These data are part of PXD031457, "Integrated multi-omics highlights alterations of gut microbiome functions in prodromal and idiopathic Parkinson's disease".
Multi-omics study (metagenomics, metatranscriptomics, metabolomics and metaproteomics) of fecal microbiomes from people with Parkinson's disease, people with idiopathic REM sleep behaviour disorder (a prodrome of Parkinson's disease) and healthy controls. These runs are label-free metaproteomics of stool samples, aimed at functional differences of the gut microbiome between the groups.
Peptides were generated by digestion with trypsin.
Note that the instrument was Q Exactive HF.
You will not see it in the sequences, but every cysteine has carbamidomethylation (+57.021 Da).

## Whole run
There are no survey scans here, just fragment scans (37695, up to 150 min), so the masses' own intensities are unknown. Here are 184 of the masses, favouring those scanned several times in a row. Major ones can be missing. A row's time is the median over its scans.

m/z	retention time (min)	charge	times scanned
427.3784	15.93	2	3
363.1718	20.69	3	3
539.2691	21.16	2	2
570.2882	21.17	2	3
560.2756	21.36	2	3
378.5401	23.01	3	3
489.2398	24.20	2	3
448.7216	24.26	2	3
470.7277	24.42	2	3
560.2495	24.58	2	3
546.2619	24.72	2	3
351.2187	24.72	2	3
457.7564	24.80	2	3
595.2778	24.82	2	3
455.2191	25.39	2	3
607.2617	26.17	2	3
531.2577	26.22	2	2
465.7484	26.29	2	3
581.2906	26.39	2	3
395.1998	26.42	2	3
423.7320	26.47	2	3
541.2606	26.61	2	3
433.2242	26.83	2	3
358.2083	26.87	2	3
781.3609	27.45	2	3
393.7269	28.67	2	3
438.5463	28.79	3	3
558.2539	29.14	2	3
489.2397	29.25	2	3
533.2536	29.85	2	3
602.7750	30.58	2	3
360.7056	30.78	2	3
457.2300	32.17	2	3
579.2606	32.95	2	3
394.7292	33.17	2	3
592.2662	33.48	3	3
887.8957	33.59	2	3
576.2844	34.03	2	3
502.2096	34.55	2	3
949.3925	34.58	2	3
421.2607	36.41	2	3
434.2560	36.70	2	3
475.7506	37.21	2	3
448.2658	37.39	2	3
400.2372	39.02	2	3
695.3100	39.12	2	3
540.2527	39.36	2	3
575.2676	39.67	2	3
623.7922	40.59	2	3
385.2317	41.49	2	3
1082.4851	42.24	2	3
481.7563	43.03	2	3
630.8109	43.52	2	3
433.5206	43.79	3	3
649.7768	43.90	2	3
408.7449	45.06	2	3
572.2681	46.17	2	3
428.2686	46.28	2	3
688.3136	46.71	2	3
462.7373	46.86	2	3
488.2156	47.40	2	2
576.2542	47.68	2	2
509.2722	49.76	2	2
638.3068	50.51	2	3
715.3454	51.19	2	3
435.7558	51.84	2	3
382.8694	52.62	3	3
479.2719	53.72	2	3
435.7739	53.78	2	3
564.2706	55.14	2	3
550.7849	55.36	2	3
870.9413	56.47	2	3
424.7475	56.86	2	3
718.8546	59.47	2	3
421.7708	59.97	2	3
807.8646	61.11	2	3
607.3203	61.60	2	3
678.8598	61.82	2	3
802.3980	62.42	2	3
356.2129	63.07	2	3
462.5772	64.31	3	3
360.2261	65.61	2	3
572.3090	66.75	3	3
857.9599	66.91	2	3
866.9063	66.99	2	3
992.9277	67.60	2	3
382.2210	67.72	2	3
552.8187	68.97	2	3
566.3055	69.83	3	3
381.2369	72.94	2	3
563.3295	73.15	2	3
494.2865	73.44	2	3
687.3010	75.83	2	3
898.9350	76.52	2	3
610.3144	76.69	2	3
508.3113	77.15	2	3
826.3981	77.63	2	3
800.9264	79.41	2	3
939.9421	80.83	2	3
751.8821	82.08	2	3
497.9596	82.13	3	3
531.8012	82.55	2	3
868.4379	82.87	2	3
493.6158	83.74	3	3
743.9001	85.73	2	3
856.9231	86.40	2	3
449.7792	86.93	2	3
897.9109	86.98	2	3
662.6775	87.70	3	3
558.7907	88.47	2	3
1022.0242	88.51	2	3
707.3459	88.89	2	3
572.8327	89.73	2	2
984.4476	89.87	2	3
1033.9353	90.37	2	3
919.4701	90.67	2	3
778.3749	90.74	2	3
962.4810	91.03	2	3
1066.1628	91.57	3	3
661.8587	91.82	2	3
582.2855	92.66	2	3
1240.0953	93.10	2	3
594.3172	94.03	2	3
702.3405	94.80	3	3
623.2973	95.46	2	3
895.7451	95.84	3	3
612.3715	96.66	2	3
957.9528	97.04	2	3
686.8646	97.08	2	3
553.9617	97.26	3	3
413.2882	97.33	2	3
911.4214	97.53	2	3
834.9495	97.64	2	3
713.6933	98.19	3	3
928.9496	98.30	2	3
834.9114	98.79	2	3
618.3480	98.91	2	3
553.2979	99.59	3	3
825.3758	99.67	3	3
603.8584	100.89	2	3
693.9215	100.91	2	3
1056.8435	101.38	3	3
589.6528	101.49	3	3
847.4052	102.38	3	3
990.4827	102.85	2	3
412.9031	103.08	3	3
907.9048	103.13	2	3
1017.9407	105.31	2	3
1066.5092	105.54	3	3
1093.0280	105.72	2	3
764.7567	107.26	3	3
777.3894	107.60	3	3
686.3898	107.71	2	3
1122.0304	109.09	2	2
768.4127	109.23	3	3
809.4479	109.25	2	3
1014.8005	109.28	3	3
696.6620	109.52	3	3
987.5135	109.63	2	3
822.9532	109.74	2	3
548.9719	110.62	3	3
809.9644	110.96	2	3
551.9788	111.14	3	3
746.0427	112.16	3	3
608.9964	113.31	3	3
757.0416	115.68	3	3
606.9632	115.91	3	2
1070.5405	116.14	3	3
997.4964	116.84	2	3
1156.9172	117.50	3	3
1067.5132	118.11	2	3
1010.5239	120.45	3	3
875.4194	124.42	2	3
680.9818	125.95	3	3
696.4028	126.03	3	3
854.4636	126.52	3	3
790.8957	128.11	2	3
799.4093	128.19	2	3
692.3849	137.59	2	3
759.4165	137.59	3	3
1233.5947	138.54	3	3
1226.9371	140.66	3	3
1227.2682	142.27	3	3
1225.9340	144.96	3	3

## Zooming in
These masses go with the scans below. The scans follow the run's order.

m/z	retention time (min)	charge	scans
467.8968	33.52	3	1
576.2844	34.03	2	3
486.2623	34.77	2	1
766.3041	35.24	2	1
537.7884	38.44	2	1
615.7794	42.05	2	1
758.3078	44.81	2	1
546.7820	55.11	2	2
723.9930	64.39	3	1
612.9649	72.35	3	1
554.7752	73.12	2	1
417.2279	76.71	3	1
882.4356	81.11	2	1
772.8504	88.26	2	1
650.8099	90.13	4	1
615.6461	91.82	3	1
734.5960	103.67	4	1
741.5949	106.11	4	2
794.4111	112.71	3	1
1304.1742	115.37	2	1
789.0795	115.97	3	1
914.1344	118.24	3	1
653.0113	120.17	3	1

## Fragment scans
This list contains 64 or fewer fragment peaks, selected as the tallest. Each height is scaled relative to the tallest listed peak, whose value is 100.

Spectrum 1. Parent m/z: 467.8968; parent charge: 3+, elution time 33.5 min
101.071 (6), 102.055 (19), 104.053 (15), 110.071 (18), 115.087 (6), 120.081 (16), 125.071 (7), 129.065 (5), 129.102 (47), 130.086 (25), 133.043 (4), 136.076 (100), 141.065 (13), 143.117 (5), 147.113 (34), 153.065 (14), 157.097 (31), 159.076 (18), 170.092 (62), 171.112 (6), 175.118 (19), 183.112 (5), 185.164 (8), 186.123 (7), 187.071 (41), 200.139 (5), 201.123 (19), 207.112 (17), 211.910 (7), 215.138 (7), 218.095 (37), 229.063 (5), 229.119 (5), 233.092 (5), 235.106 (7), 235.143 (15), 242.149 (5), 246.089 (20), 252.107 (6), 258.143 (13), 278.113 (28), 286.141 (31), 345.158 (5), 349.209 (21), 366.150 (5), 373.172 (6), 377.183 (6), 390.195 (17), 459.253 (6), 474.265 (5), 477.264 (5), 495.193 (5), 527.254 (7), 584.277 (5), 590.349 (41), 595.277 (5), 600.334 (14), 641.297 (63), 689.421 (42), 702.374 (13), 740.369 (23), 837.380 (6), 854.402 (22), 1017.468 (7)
Best match: VGEVYNVGGHNEK [confident, 99%]
Identified fragments:
- y1, 147.113
- y3, 390.195
- y4, 527.254
- y5, 584.277
- y6, 641.297
- y7, 740.369
- y8, 854.402
- y9, 1017.468
- b2, 157.097
- b3, 286.141
- y1-NH3, 130.086
- y3-NH3, 373.172
- y8-NH3, 837.380
- a2, 129.102
- a3, 258.143
- internal GE-CO, 159.076
- internal GE, 187.071
- internal EV-CO, 201.123
- internal EV, 229.119
- internal HN, 252.107
- internal YN, 278.113
- internal GGHN, 366.150
- internal VYN, 377.183
- imm E, 102.055
- imm H, 110.071
- imm Y, 136.076

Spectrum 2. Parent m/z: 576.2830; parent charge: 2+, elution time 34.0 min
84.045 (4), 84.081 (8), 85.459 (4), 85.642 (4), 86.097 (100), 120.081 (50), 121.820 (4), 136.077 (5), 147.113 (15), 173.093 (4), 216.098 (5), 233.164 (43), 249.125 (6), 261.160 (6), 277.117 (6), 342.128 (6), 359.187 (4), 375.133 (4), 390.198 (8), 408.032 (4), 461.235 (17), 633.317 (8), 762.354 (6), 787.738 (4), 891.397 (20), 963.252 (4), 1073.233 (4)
Best match: IFEETAANEK [confident, 99%]
Identified fragments:
- y1, 147.113
- y4, 461.235
- y6, 633.317
- y8, 891.397
- b2, 261.160
- b3, 390.198
- b7, 762.354
- a2, 233.164
- internal TA, 173.093
- internal FE, 277.117
- imm E-H2O, 84.045
- imm K-NH3, 84.081
- imm L/I, 86.097
- imm F, 120.081

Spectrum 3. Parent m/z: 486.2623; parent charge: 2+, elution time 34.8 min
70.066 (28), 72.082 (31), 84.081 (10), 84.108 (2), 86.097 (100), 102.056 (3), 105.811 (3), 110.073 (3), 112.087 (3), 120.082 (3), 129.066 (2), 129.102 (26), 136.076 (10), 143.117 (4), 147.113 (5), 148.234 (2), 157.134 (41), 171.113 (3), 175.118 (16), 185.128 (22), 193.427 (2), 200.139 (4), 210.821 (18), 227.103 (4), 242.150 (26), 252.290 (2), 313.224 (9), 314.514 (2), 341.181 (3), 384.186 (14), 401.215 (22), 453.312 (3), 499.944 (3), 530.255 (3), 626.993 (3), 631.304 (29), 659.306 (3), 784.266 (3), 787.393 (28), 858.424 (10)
Best match: LAGVTEPER [confident, 99%]
Identified fragments:
- y1, 175.118
- y3, 401.215
- y4, 530.255
- y5, 631.304
- y7, 787.393
- y8, 858.424
- b2, 185.128
- b3, 242.150
- y3-NH3, 384.186
- a2, 157.134
- internal AG, 129.066
- internal EP, 227.103
- imm P, 70.066
- imm V, 72.082
- imm L/I, 86.097
- imm E, 102.056
- imm R-NH3, 112.087

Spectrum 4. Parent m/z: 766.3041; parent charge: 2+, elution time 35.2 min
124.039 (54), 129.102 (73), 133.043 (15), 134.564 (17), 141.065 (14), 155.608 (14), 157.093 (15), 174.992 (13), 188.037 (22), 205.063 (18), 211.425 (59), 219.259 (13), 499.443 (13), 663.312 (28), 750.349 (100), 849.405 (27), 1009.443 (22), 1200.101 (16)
Best match: GM[Oxidation]GTCCVSGCGEIK [fairly confident, 90%]
Identified fragments:
- y6, 663.312
- y7, 750.349
- y8, 849.405
- y9, 1009.443
- b2, 205.063
- y1-H2O, 129.102
- b2-CH4SO, 141.065
- imm C(cam), 133.043

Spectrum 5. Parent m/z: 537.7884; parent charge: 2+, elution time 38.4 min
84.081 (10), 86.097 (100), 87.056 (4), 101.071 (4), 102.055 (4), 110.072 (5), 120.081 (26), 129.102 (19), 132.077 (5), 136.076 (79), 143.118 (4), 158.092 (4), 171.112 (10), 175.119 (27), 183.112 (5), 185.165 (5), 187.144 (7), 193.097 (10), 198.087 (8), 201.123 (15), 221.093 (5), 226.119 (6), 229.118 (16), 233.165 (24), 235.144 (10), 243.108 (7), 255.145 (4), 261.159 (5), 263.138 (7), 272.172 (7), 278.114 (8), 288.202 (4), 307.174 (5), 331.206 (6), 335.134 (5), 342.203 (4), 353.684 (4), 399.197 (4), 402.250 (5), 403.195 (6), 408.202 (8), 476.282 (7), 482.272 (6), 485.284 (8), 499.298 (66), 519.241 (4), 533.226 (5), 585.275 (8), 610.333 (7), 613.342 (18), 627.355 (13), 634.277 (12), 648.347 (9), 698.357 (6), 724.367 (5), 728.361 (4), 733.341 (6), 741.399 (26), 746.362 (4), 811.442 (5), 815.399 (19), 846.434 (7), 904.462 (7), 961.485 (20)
Best match: IGYNQPAGVR [confident, 99%]
Identified fragments:
- y1, 175.119
- y3, 331.206
- y4, 402.250
- y5, 499.298
- y6, 627.355
- y7, 741.399
- y8, 904.462
- y9, 961.485
- b2, 171.112
- y1-NH3, 158.092
- y5-NH3, 482.272
- y6-NH3, 610.333
- y7-NH3, 724.367
- a2, 143.118
- internal GY-CO, 193.097
- internal GY, 221.093
- internal QP, 226.119
- internal NQ, 243.108
- internal YN, 278.114
- internal GYN, 335.134
- imm L/I, 86.097
- imm N, 87.056
- imm Q, 101.071
- imm Y, 136.076

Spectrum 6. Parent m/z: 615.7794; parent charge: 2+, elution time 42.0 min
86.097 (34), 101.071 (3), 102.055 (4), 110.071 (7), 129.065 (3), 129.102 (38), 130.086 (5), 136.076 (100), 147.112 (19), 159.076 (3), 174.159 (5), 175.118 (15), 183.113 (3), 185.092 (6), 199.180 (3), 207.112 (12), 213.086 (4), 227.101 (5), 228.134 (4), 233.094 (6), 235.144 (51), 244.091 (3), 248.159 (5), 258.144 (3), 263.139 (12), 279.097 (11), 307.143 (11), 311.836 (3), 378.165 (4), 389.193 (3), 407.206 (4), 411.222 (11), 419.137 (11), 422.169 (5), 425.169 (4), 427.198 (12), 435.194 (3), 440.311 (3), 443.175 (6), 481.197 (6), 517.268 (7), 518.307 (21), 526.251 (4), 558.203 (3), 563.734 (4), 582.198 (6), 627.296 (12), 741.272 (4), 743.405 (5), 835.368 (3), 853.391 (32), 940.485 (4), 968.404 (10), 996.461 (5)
Best match: VYDPETDYTK [confident, 99%]
Identified fragments:
- y1, 147.112
- y2, 248.159
- y3, 411.222
- y4, 526.251
- y5, 627.296
- y7, 853.391
- y7 2+, 427.198
- b2, 263.139
- b3, 378.165
- y1-H2O, 129.102
- y1-NH3, 130.086
- a2, 235.144
- internal DP-CO, 185.092
- internal DP, 213.086
- internal PE, 227.101
- internal YD, 279.097
- internal DPET, 443.175
- imm E, 102.055
- imm Y, 136.076

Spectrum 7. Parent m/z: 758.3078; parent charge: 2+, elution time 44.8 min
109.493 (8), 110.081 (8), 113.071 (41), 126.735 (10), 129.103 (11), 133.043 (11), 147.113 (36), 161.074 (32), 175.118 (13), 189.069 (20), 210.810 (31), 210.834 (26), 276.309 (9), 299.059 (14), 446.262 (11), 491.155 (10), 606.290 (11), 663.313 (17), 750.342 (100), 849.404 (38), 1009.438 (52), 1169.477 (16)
Compared with scan 4, the neutral mass is about 15.99 Da lighter. The peaks in common include scan 4's y6, y7, y8 and y9. Moved by the same mass: scan 4's b2 to 189.069.
Best match: GMGTCCVSGCGEIK [confident, 99%]
Identified fragments:
- y1, 147.113
- y4, 446.262
- y5, 606.290
- y6, 663.313
- y7, 750.342
- y8, 849.404
- y9, 1009.438
- y10, 1169.477
- b2, 189.069
- y1-H2O, 129.103
- a2, 161.074
- imm C(cam), 133.043

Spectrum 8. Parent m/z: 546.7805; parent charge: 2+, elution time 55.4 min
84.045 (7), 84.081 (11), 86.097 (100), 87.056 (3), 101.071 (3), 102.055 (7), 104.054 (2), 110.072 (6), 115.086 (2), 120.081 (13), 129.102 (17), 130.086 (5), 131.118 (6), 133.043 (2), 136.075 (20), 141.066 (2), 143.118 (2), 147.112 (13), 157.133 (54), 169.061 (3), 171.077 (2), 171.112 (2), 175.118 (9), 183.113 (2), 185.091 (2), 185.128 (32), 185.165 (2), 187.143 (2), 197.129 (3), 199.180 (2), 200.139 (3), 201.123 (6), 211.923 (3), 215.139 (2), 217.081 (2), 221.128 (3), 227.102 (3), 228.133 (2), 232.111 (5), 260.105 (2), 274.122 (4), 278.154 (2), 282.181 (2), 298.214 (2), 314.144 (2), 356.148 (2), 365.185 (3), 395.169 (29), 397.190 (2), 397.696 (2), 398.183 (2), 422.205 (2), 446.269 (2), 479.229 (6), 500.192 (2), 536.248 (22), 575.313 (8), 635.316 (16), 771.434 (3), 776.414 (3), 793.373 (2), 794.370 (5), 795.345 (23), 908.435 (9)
Best match: AIICVGGGSMK [confident, 99%]
Identified fragments:
- y1, 147.112
- y2, 278.154
- y3, 365.185
- y4, 422.205
- y5, 479.229
- y6, 536.248
- y7, 635.316
- y8, 795.345
- y8 2+, 398.183
- y9, 908.435
- b2, 185.128
- b3, 298.214
- y1-H2O, 129.102
- y1-NH3, 130.086
- a2, 157.133
- internal CV-CO, 232.111
- internal CV, 260.105
- internal IC, 274.122
- imm K-NH3, 84.081
- imm L/I, 86.097
- imm M, 104.054
- imm C(cam), 133.043

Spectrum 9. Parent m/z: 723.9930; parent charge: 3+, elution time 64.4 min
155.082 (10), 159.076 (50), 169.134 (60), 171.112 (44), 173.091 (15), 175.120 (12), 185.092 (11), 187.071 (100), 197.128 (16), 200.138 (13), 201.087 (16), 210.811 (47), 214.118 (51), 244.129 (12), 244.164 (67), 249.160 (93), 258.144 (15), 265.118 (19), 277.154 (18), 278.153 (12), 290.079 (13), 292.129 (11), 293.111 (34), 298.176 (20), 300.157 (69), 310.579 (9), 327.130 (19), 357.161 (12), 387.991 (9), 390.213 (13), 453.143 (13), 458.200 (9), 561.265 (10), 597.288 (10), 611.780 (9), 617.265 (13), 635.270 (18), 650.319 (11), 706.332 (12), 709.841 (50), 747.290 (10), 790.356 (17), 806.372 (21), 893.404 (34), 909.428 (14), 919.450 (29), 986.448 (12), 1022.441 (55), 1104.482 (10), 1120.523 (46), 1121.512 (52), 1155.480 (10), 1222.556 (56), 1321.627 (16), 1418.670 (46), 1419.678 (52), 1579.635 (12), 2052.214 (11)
Best match: GELYECPVTVENEKDMEK [confident, 99%]
Identified fragments:
- y5, 650.319
- y7, 893.404
- y8, 1022.441
- y9, 1121.512
- y9 2+, 561.265
- y10, 1222.556
- y10 2+, 611.780
- y11, 1321.627
- y12, 1418.670
- y12 2+, 709.841
- b2, 187.071
- b3, 300.157
- y2-H2O, 258.144
- y9-NH3, 1104.482
- a2, 159.076
- internal PVT, 298.176
- internal CPV, 357.161
- internal YEC, 453.143
- y12 13C, 1419.678

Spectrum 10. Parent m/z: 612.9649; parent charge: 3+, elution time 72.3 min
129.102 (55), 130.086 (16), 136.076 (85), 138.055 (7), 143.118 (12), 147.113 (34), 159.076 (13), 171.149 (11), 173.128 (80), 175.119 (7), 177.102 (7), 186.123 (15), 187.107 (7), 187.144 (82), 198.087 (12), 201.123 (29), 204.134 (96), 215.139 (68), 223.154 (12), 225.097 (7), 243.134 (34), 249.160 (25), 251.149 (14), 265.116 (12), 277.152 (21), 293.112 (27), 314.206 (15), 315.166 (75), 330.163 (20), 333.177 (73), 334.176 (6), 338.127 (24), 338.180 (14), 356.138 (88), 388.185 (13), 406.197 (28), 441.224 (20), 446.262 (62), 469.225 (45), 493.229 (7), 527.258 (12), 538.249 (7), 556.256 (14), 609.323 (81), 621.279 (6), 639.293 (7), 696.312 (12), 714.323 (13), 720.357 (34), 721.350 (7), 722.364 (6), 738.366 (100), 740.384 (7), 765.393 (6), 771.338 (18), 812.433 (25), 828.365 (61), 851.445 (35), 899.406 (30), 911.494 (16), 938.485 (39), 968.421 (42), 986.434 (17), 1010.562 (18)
Best match: MSHISTGGGASLEYLEGK [confident, 99%]
Identified fragments:
- y1, 147.113
- y2, 204.134
- y3, 333.177
- y4, 446.262
- y5, 609.323
- y6, 738.366
- y7, 851.445
- y8, 938.485
- b3, 356.138
- b4, 469.225
- b5, 556.256
- b7, 714.323
- b8, 771.338
- b9, 828.365
- b10, 899.406
- b11, 986.434
- b14 2+, 696.312
- y1-H2O, 129.102
- y1-NH3, 130.086
- y2-H2O, 186.123
- y2-NH3, 187.107
- y3-H2O, 315.166
- y6-H2O, 720.357
- b3-H2O, 338.127
- b5-H2O, 538.249
- b6-H2O, 639.293
- b11-H2O, 968.421
- a4, 441.224
- internal TG, 159.076
- internal IS-CO, 173.128
- internal IS, 201.123
- internal LE-CO, 215.139
- internal HI-CO, 223.154
- internal SH, 225.097
- internal LE, 243.134
- internal YL-CO, 249.160
- internal HI, 251.149
- internal EY-CO, 265.116
- internal YL, 277.152
- internal EY, 293.112
- internal SLE, 330.163
- internal SHI, 338.180
- internal LEY-H2O, 388.185
- internal LEY, 406.197
- internal SLEY, 493.229
- imm Y, 136.076

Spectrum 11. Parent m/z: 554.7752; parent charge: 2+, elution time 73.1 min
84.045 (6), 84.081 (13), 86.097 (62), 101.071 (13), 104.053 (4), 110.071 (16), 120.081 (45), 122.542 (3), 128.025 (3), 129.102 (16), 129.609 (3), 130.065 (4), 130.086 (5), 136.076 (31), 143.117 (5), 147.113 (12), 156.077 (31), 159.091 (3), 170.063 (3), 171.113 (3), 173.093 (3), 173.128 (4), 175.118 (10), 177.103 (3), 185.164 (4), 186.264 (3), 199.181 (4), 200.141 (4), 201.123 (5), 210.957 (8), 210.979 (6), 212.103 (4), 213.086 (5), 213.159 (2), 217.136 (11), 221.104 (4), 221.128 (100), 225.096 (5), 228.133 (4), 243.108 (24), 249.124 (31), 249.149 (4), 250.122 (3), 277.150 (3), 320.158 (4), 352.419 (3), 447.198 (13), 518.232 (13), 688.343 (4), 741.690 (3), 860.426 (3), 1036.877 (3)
Best match: TFATGIAGFSH [confident, 99%]
Identified fragments:
- y1, 156.077
- y2, 243.108
- y4, 447.198
- y5, 518.232
- y7, 688.343
- y9, 860.426
- b2, 249.124
- b3, 320.158
- y2-H2O, 225.096
- a2, 221.128
- internal GI-CO, 143.117
- internal GI, 171.113
- internal AT, 173.093
- imm L/I, 86.097
- imm H, 110.071
- imm F, 120.081

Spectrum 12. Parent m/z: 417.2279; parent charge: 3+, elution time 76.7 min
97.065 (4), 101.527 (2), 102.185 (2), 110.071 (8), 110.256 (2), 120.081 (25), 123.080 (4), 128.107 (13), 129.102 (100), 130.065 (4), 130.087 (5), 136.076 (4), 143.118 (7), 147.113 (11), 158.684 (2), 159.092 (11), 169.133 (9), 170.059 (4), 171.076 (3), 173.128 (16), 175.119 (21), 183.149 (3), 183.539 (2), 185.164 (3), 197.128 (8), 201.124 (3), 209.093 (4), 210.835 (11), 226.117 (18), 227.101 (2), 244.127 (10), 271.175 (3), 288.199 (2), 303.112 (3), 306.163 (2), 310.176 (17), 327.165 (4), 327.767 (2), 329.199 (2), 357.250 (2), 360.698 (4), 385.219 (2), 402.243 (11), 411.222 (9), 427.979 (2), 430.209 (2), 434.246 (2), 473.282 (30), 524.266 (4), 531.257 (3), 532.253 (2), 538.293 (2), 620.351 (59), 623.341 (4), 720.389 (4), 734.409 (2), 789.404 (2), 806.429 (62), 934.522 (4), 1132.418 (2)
Best match: VTDKWFANLR [confident, 99%]
Identified fragments:
- y1, 175.119
- y2, 288.199
- y3, 402.243
- y4, 473.282
- y5, 620.351
- y6, 806.429
- y7, 934.522
- b2, 201.124
- y2-NH3, 271.175
- y3-NH3, 385.219
- y6-NH3, 789.404
- a2, 173.128
- precursor-H2O 3+, 411.222
- internal DK, 244.127
- internal DKW, 430.209
- internal TDKW, 531.257
- imm F, 120.081
- imm W, 159.092

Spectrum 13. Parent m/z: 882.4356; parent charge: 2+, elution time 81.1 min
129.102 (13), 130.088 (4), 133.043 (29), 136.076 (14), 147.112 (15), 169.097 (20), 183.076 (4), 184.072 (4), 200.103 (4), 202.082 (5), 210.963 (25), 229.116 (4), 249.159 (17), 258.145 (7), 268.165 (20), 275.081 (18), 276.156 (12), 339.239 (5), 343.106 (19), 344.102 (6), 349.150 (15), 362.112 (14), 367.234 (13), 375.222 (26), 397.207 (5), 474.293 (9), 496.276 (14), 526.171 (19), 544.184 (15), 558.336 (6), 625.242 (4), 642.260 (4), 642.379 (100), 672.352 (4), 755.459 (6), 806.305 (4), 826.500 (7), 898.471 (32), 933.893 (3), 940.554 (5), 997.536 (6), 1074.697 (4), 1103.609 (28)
Best match: none found

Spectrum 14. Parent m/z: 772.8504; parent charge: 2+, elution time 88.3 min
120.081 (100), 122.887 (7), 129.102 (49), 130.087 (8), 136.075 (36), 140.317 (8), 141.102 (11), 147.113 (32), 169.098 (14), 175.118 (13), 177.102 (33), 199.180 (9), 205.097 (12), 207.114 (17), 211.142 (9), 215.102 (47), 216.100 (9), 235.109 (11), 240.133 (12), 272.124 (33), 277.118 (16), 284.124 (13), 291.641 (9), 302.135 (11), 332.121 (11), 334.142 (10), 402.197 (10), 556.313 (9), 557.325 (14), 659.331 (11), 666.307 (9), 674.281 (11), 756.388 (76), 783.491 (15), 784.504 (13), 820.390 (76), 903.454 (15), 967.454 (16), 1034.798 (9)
Best match: VDSFEFPGLSGM[Oxidation]DK [fairly confident, 90%]
Identified fragments:
- y1, 147.113
- y6, 666.307
- y8, 820.390
- y9, 967.454
- b2, 215.102
- b3, 302.135
- y1-H2O, 129.102
- y1-NH3, 130.087
- y4-CH4SO, 402.197
- y7-CH4SO, 659.331
- y8-CH4SO, 756.388
- y9-CH4SO, 903.454
- b3-H2O, 284.124
- imm F, 120.081

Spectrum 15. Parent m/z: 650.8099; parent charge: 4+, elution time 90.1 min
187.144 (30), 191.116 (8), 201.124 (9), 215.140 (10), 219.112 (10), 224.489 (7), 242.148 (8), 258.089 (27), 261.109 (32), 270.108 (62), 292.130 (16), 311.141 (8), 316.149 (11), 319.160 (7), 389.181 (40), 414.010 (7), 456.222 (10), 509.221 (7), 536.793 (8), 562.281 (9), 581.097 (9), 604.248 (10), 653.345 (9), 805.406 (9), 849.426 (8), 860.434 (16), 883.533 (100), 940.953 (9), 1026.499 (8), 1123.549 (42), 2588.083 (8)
Best match: GAYFANPCFAQIHPTCIPVHGDK [fairly confident, 90%]
Identified fragments:
- y3, 319.160
- y4, 456.222
- y9, 1026.499
- y10, 1123.549
- y10 2+, 562.281
- y15 2+, 860.434
- b3, 292.130

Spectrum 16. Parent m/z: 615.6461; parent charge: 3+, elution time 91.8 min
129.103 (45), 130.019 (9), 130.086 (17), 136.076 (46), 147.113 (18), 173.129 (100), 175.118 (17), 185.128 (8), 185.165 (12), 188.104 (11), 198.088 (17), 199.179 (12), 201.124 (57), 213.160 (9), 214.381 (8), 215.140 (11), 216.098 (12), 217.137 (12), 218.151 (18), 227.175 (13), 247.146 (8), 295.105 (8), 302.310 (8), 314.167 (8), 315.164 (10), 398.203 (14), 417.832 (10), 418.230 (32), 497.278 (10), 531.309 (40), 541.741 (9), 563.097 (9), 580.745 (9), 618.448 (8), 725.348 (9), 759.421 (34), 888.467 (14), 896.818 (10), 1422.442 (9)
Best match: TVNTVQENAEDILAEAK [confident, 99%]
Identified fragments:
- y1, 147.113
- y2, 218.151
- y4, 418.230
- y5, 531.309
- y7, 759.421
- y8, 888.467
- b2, 201.124
- b3, 315.164
- y1-H2O, 129.103
- y1-NH3, 130.086
- b4-H2O, 398.203
- b5-H2O, 497.278
- a2, 173.129
- internal LA, 185.128
- internal NT-CO, 188.104
- internal NT-H2O, 198.088
- internal IL-CO, 199.179
- internal NT, 216.098
- internal IL, 227.175

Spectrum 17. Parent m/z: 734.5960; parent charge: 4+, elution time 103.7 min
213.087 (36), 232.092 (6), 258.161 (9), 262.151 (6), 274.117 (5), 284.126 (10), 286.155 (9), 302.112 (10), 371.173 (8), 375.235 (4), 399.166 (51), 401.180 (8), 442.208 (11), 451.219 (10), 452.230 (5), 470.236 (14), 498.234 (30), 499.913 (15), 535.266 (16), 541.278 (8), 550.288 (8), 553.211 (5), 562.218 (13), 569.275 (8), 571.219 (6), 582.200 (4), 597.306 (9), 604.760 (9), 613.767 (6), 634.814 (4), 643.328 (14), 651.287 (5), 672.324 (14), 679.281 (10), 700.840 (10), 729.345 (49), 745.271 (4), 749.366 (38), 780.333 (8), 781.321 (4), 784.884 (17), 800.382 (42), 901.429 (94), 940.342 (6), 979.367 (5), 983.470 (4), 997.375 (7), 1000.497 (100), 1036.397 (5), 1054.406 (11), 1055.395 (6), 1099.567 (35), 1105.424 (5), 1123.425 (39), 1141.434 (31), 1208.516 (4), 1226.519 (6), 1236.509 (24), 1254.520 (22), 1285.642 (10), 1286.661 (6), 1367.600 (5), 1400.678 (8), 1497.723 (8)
Best match: SGSFYHTCGGSLIAPDWVVTAGHCISR [confident, 99%]
Identified fragments:
- y2, 262.151
- y3, 375.235
- y4, 535.266
- y5, 672.324
- y6, 729.345
- y7, 800.382
- y8, 901.429
- y8 2+, 451.219
- y9, 1000.497
- y10, 1099.567
- y10 2+, 550.288
- y11, 1285.642
- y11 2+, 643.328
- y12, 1400.678
- y12 2+, 700.840
- y13, 1497.723
- y13 2+, 749.366
- y13 3+, 499.913
- y14 2+, 784.884
- b3, 232.092
- b6, 679.281
- b7, 780.333
- b9, 997.375
- b10, 1054.406
- b11, 1141.434
- b11 2+, 571.219
- b12, 1254.520
- b13, 1367.600
- y8-H2O 2+, 442.208
- y9-NH3, 983.470
- y10-H2O 2+, 541.278
- y11-NH3 2+, 634.814
- b9-H2O, 979.367
- b10-H2O, 1036.397
- b11-H2O, 1123.425
- b11-H2O 2+, 562.218
- b12-H2O, 1236.509
- a6, 651.287
- a12, 1226.519
- internal PD, 213.087
- internal WV-CO, 258.161
- internal DW-CO, 274.117
- internal APD, 284.126
- internal WV, 286.155
- internal DW, 302.112
- internal PDW, 399.166
- internal DWV, 401.180
- internal PDWV, 498.234
- internal PDWVV, 597.306

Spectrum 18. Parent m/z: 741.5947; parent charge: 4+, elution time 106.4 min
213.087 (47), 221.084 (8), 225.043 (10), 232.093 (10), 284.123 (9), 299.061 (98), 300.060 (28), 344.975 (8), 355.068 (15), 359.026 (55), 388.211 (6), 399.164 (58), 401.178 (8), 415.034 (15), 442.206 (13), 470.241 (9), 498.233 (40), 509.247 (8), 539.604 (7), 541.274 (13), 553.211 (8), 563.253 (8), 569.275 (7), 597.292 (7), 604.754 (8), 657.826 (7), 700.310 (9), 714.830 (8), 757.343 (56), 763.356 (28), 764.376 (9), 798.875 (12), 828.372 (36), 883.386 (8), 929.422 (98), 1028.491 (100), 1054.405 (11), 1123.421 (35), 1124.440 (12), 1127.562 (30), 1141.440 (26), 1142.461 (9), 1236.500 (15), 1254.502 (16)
Compared with scan 17, the neutral mass is about 27.99 Da heavier. Recurring here: that scan's b3, b10, b11 and b12. Shifted by that mass: scan 17's y4 to 563.253, y5 to 700.310, y6 to 757.343, y7 to 828.372, y8 to 929.422.
Best match: SGSFYHTCGGSLIAPDWVVTAGHCIS[Formyl]R [fairly confident, 85%]
Identified fragments:
- y4, 563.253
- y5, 700.310
- y6, 757.343
- y7, 828.372
- y8, 929.422
- y9, 1028.491
- y10, 1127.562
- y12 2+, 714.830
- y13 2+, 763.356
- y13 3+, 509.247
- y14 2+, 798.875
- b3, 232.093
- b10, 1054.405
- b11, 1141.440
- b12, 1254.502
- b11-H2O, 1123.421
- b12-H2O, 1236.500
- internal PD, 213.087
- internal APD, 284.123
- internal PDW, 399.164
- internal DWV, 401.178
- internal PDWV, 498.233

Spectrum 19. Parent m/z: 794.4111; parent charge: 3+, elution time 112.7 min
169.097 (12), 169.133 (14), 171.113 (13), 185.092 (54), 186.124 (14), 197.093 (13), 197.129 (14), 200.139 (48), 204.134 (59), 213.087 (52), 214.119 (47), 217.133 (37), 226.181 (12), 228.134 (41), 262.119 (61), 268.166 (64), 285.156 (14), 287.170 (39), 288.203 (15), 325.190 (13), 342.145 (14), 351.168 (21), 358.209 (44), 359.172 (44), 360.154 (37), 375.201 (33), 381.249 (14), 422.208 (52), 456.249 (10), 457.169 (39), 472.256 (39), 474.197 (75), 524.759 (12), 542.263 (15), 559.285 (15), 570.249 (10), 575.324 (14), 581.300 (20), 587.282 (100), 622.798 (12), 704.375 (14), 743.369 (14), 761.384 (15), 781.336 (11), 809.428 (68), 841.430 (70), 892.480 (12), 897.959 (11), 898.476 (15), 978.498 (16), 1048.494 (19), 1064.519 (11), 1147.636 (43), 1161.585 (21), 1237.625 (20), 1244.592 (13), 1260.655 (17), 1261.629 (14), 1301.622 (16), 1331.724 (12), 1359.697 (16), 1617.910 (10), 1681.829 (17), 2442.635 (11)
Best match: DPFNLIPVALGHEGTGEIVAM[Oxidation]GK [confident, 99%]
Identified fragments:
- y2, 204.134
- y3, 351.168
- y4, 422.208
- y10, 978.498
- y12, 1244.592
- y12 2+, 622.798
- y13, 1301.622
- y15 2+, 743.369
- y17 2+, 841.430
- b2, 213.087
- b3, 360.154
- b4, 474.197
- b5, 587.282
- y2-H2O, 186.124
- y3-CH4SO, 287.170
- y4-CH4SO, 358.209
- y17-CH4SO 2+, 809.428
- b3-H2O, 342.145
- b4-NH3, 457.169
- b5-NH3, 570.249
- a2, 185.092
- a5, 559.285
- internal PVA, 268.166
- internal PFN, 359.172
- internal FNL, 375.201
- internal IPVA, 381.249
- internal PFNL, 472.256
- internal PVALGH, 575.324

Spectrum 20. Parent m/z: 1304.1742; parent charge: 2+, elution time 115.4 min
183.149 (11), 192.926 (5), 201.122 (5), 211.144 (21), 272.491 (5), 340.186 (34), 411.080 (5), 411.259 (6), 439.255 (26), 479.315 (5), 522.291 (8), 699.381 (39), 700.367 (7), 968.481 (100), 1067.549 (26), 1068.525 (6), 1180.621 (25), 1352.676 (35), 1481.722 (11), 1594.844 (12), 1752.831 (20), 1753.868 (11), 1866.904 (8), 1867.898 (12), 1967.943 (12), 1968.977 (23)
Best match: SLPIEVTNGTLEGDIVPGDITFYR selected as M+1 [fairly confident, 90%]
Identified fragments:
- y5, 699.381
- y8, 968.481
- y9, 1067.549
- y10, 1180.621
- y12, 1352.676
- y13, 1481.722
- y17, 1866.904
- y18, 1967.943
- b2, 201.122
- b4, 411.259
- b5-H2O, 522.291
- internal LP-CO, 183.149
- internal LP, 211.144
- internal PIE, 340.186
- internal PIEV, 439.255
- y17 13C, 1867.898

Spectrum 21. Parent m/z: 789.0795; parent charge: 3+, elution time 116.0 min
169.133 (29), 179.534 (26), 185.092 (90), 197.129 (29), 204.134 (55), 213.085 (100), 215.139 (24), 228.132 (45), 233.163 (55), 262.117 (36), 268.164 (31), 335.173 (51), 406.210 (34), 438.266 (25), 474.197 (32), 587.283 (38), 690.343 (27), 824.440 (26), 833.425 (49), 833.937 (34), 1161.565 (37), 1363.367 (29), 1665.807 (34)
Against scan 19, the neutral mass is about 15.99 Da lighter. Shared peaks include scan 19's b2, b4, b5 and y2. Moved by the same mass, divided by the ion's charge: that scan's y3 to 335.173, y4 to 406.210, y17 2+ to 833.425.
Best match: DPFNLIPVALGHEGTGEIVAMGK [fairly confident, 90%]
Identified fragments:
- y2, 204.134
- y3, 335.173
- y4, 406.210
- y17 2+, 833.425
- b2, 213.085
- b4, 474.197
- b5, 587.283
- y17-H2O 2+, 824.440
- a2, 185.092
- internal PV-CO, 169.133
- internal PV, 197.129
- internal NL, 228.132
- internal FN, 262.117
- internal PVA, 268.164

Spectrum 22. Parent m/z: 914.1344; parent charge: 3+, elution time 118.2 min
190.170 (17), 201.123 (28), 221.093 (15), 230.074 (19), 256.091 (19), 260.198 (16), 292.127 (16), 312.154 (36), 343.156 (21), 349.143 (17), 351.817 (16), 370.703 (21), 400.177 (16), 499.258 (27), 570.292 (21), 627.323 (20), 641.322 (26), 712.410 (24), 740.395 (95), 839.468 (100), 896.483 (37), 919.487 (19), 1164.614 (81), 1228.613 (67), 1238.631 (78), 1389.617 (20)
Best match: RNDIQIVGINDLCPVDYLAYM[Oxidation]LK selected as M+1 [fairly confident, 90%]
Identified fragments:
- y2, 260.198
- y4, 570.292
- y5, 641.322
- y10, 1228.613
- b4, 499.258
- b5, 627.323
- b6, 740.395
- b6 2+, 370.703
- b7, 839.468
- b8, 896.483
- b11, 1238.631
- y10-CH4SO, 1164.614
- internal ND, 230.074
- internal PVD, 312.154
- internal NDI, 343.156
- internal GIND, 400.177

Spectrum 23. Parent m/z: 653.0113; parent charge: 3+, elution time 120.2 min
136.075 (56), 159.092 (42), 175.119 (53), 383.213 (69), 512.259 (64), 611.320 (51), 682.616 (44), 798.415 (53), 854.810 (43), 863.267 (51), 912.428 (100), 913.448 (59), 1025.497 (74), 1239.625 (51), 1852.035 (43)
Best match: LAQYELTLLDWVEAHR [fairly confident, 90%]
Identified fragments:
- y1, 175.119
- y3, 383.213
- y4, 512.259
- y5, 611.320
- y7, 912.428
- y8, 1025.497
- y10, 1239.625
- y15-H2O 2+, 913.448
- imm Y, 136.075
- imm W, 159.092

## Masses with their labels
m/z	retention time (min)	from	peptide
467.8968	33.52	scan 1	VGEVYNVGGHNEK
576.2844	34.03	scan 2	IFEETAANEK
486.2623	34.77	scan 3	LAGVTEPER
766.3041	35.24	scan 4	GM[Oxidation]GTCCVSGCGEIK
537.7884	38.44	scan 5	IGYNQPAGVR
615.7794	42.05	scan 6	VYDPETDYTK
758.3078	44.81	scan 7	GMGTCCVSGCGEIK
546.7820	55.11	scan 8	AIICVGGGSMK
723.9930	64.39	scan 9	GELYECPVTVENEKDMEK
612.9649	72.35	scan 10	MSHISTGGGASLEYLEGK
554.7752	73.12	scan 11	TFATGIAGFSH
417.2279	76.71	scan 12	VTDKWFANLR
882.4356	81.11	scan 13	not assigned
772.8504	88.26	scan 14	VDSFEFPGLSGM[Oxidation]DK
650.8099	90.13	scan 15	GAYFANPCFAQIHPTCIPVHGDK
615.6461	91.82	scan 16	TVNTVQENAEDILAEAK
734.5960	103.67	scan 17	SGSFYHTCGGSLIAPDWVVTAGHCISR
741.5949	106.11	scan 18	SGSFYHTCGGSLIAPDWVVTAGHCIS[Formyl]R
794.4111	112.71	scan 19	DPFNLIPVALGHEGTGEIVAM[Oxidation]GK
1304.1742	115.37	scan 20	SLPIEVTNGTLEGDIVPGDITFYR selected as M+1
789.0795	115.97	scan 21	DPFNLIPVALGHEGTGEIVAMGK
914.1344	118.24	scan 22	RNDIQIVGINDLCPVDYLAYM[Oxidation]LK selected as M+1
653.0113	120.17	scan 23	LAQYELTLLDWVEAHR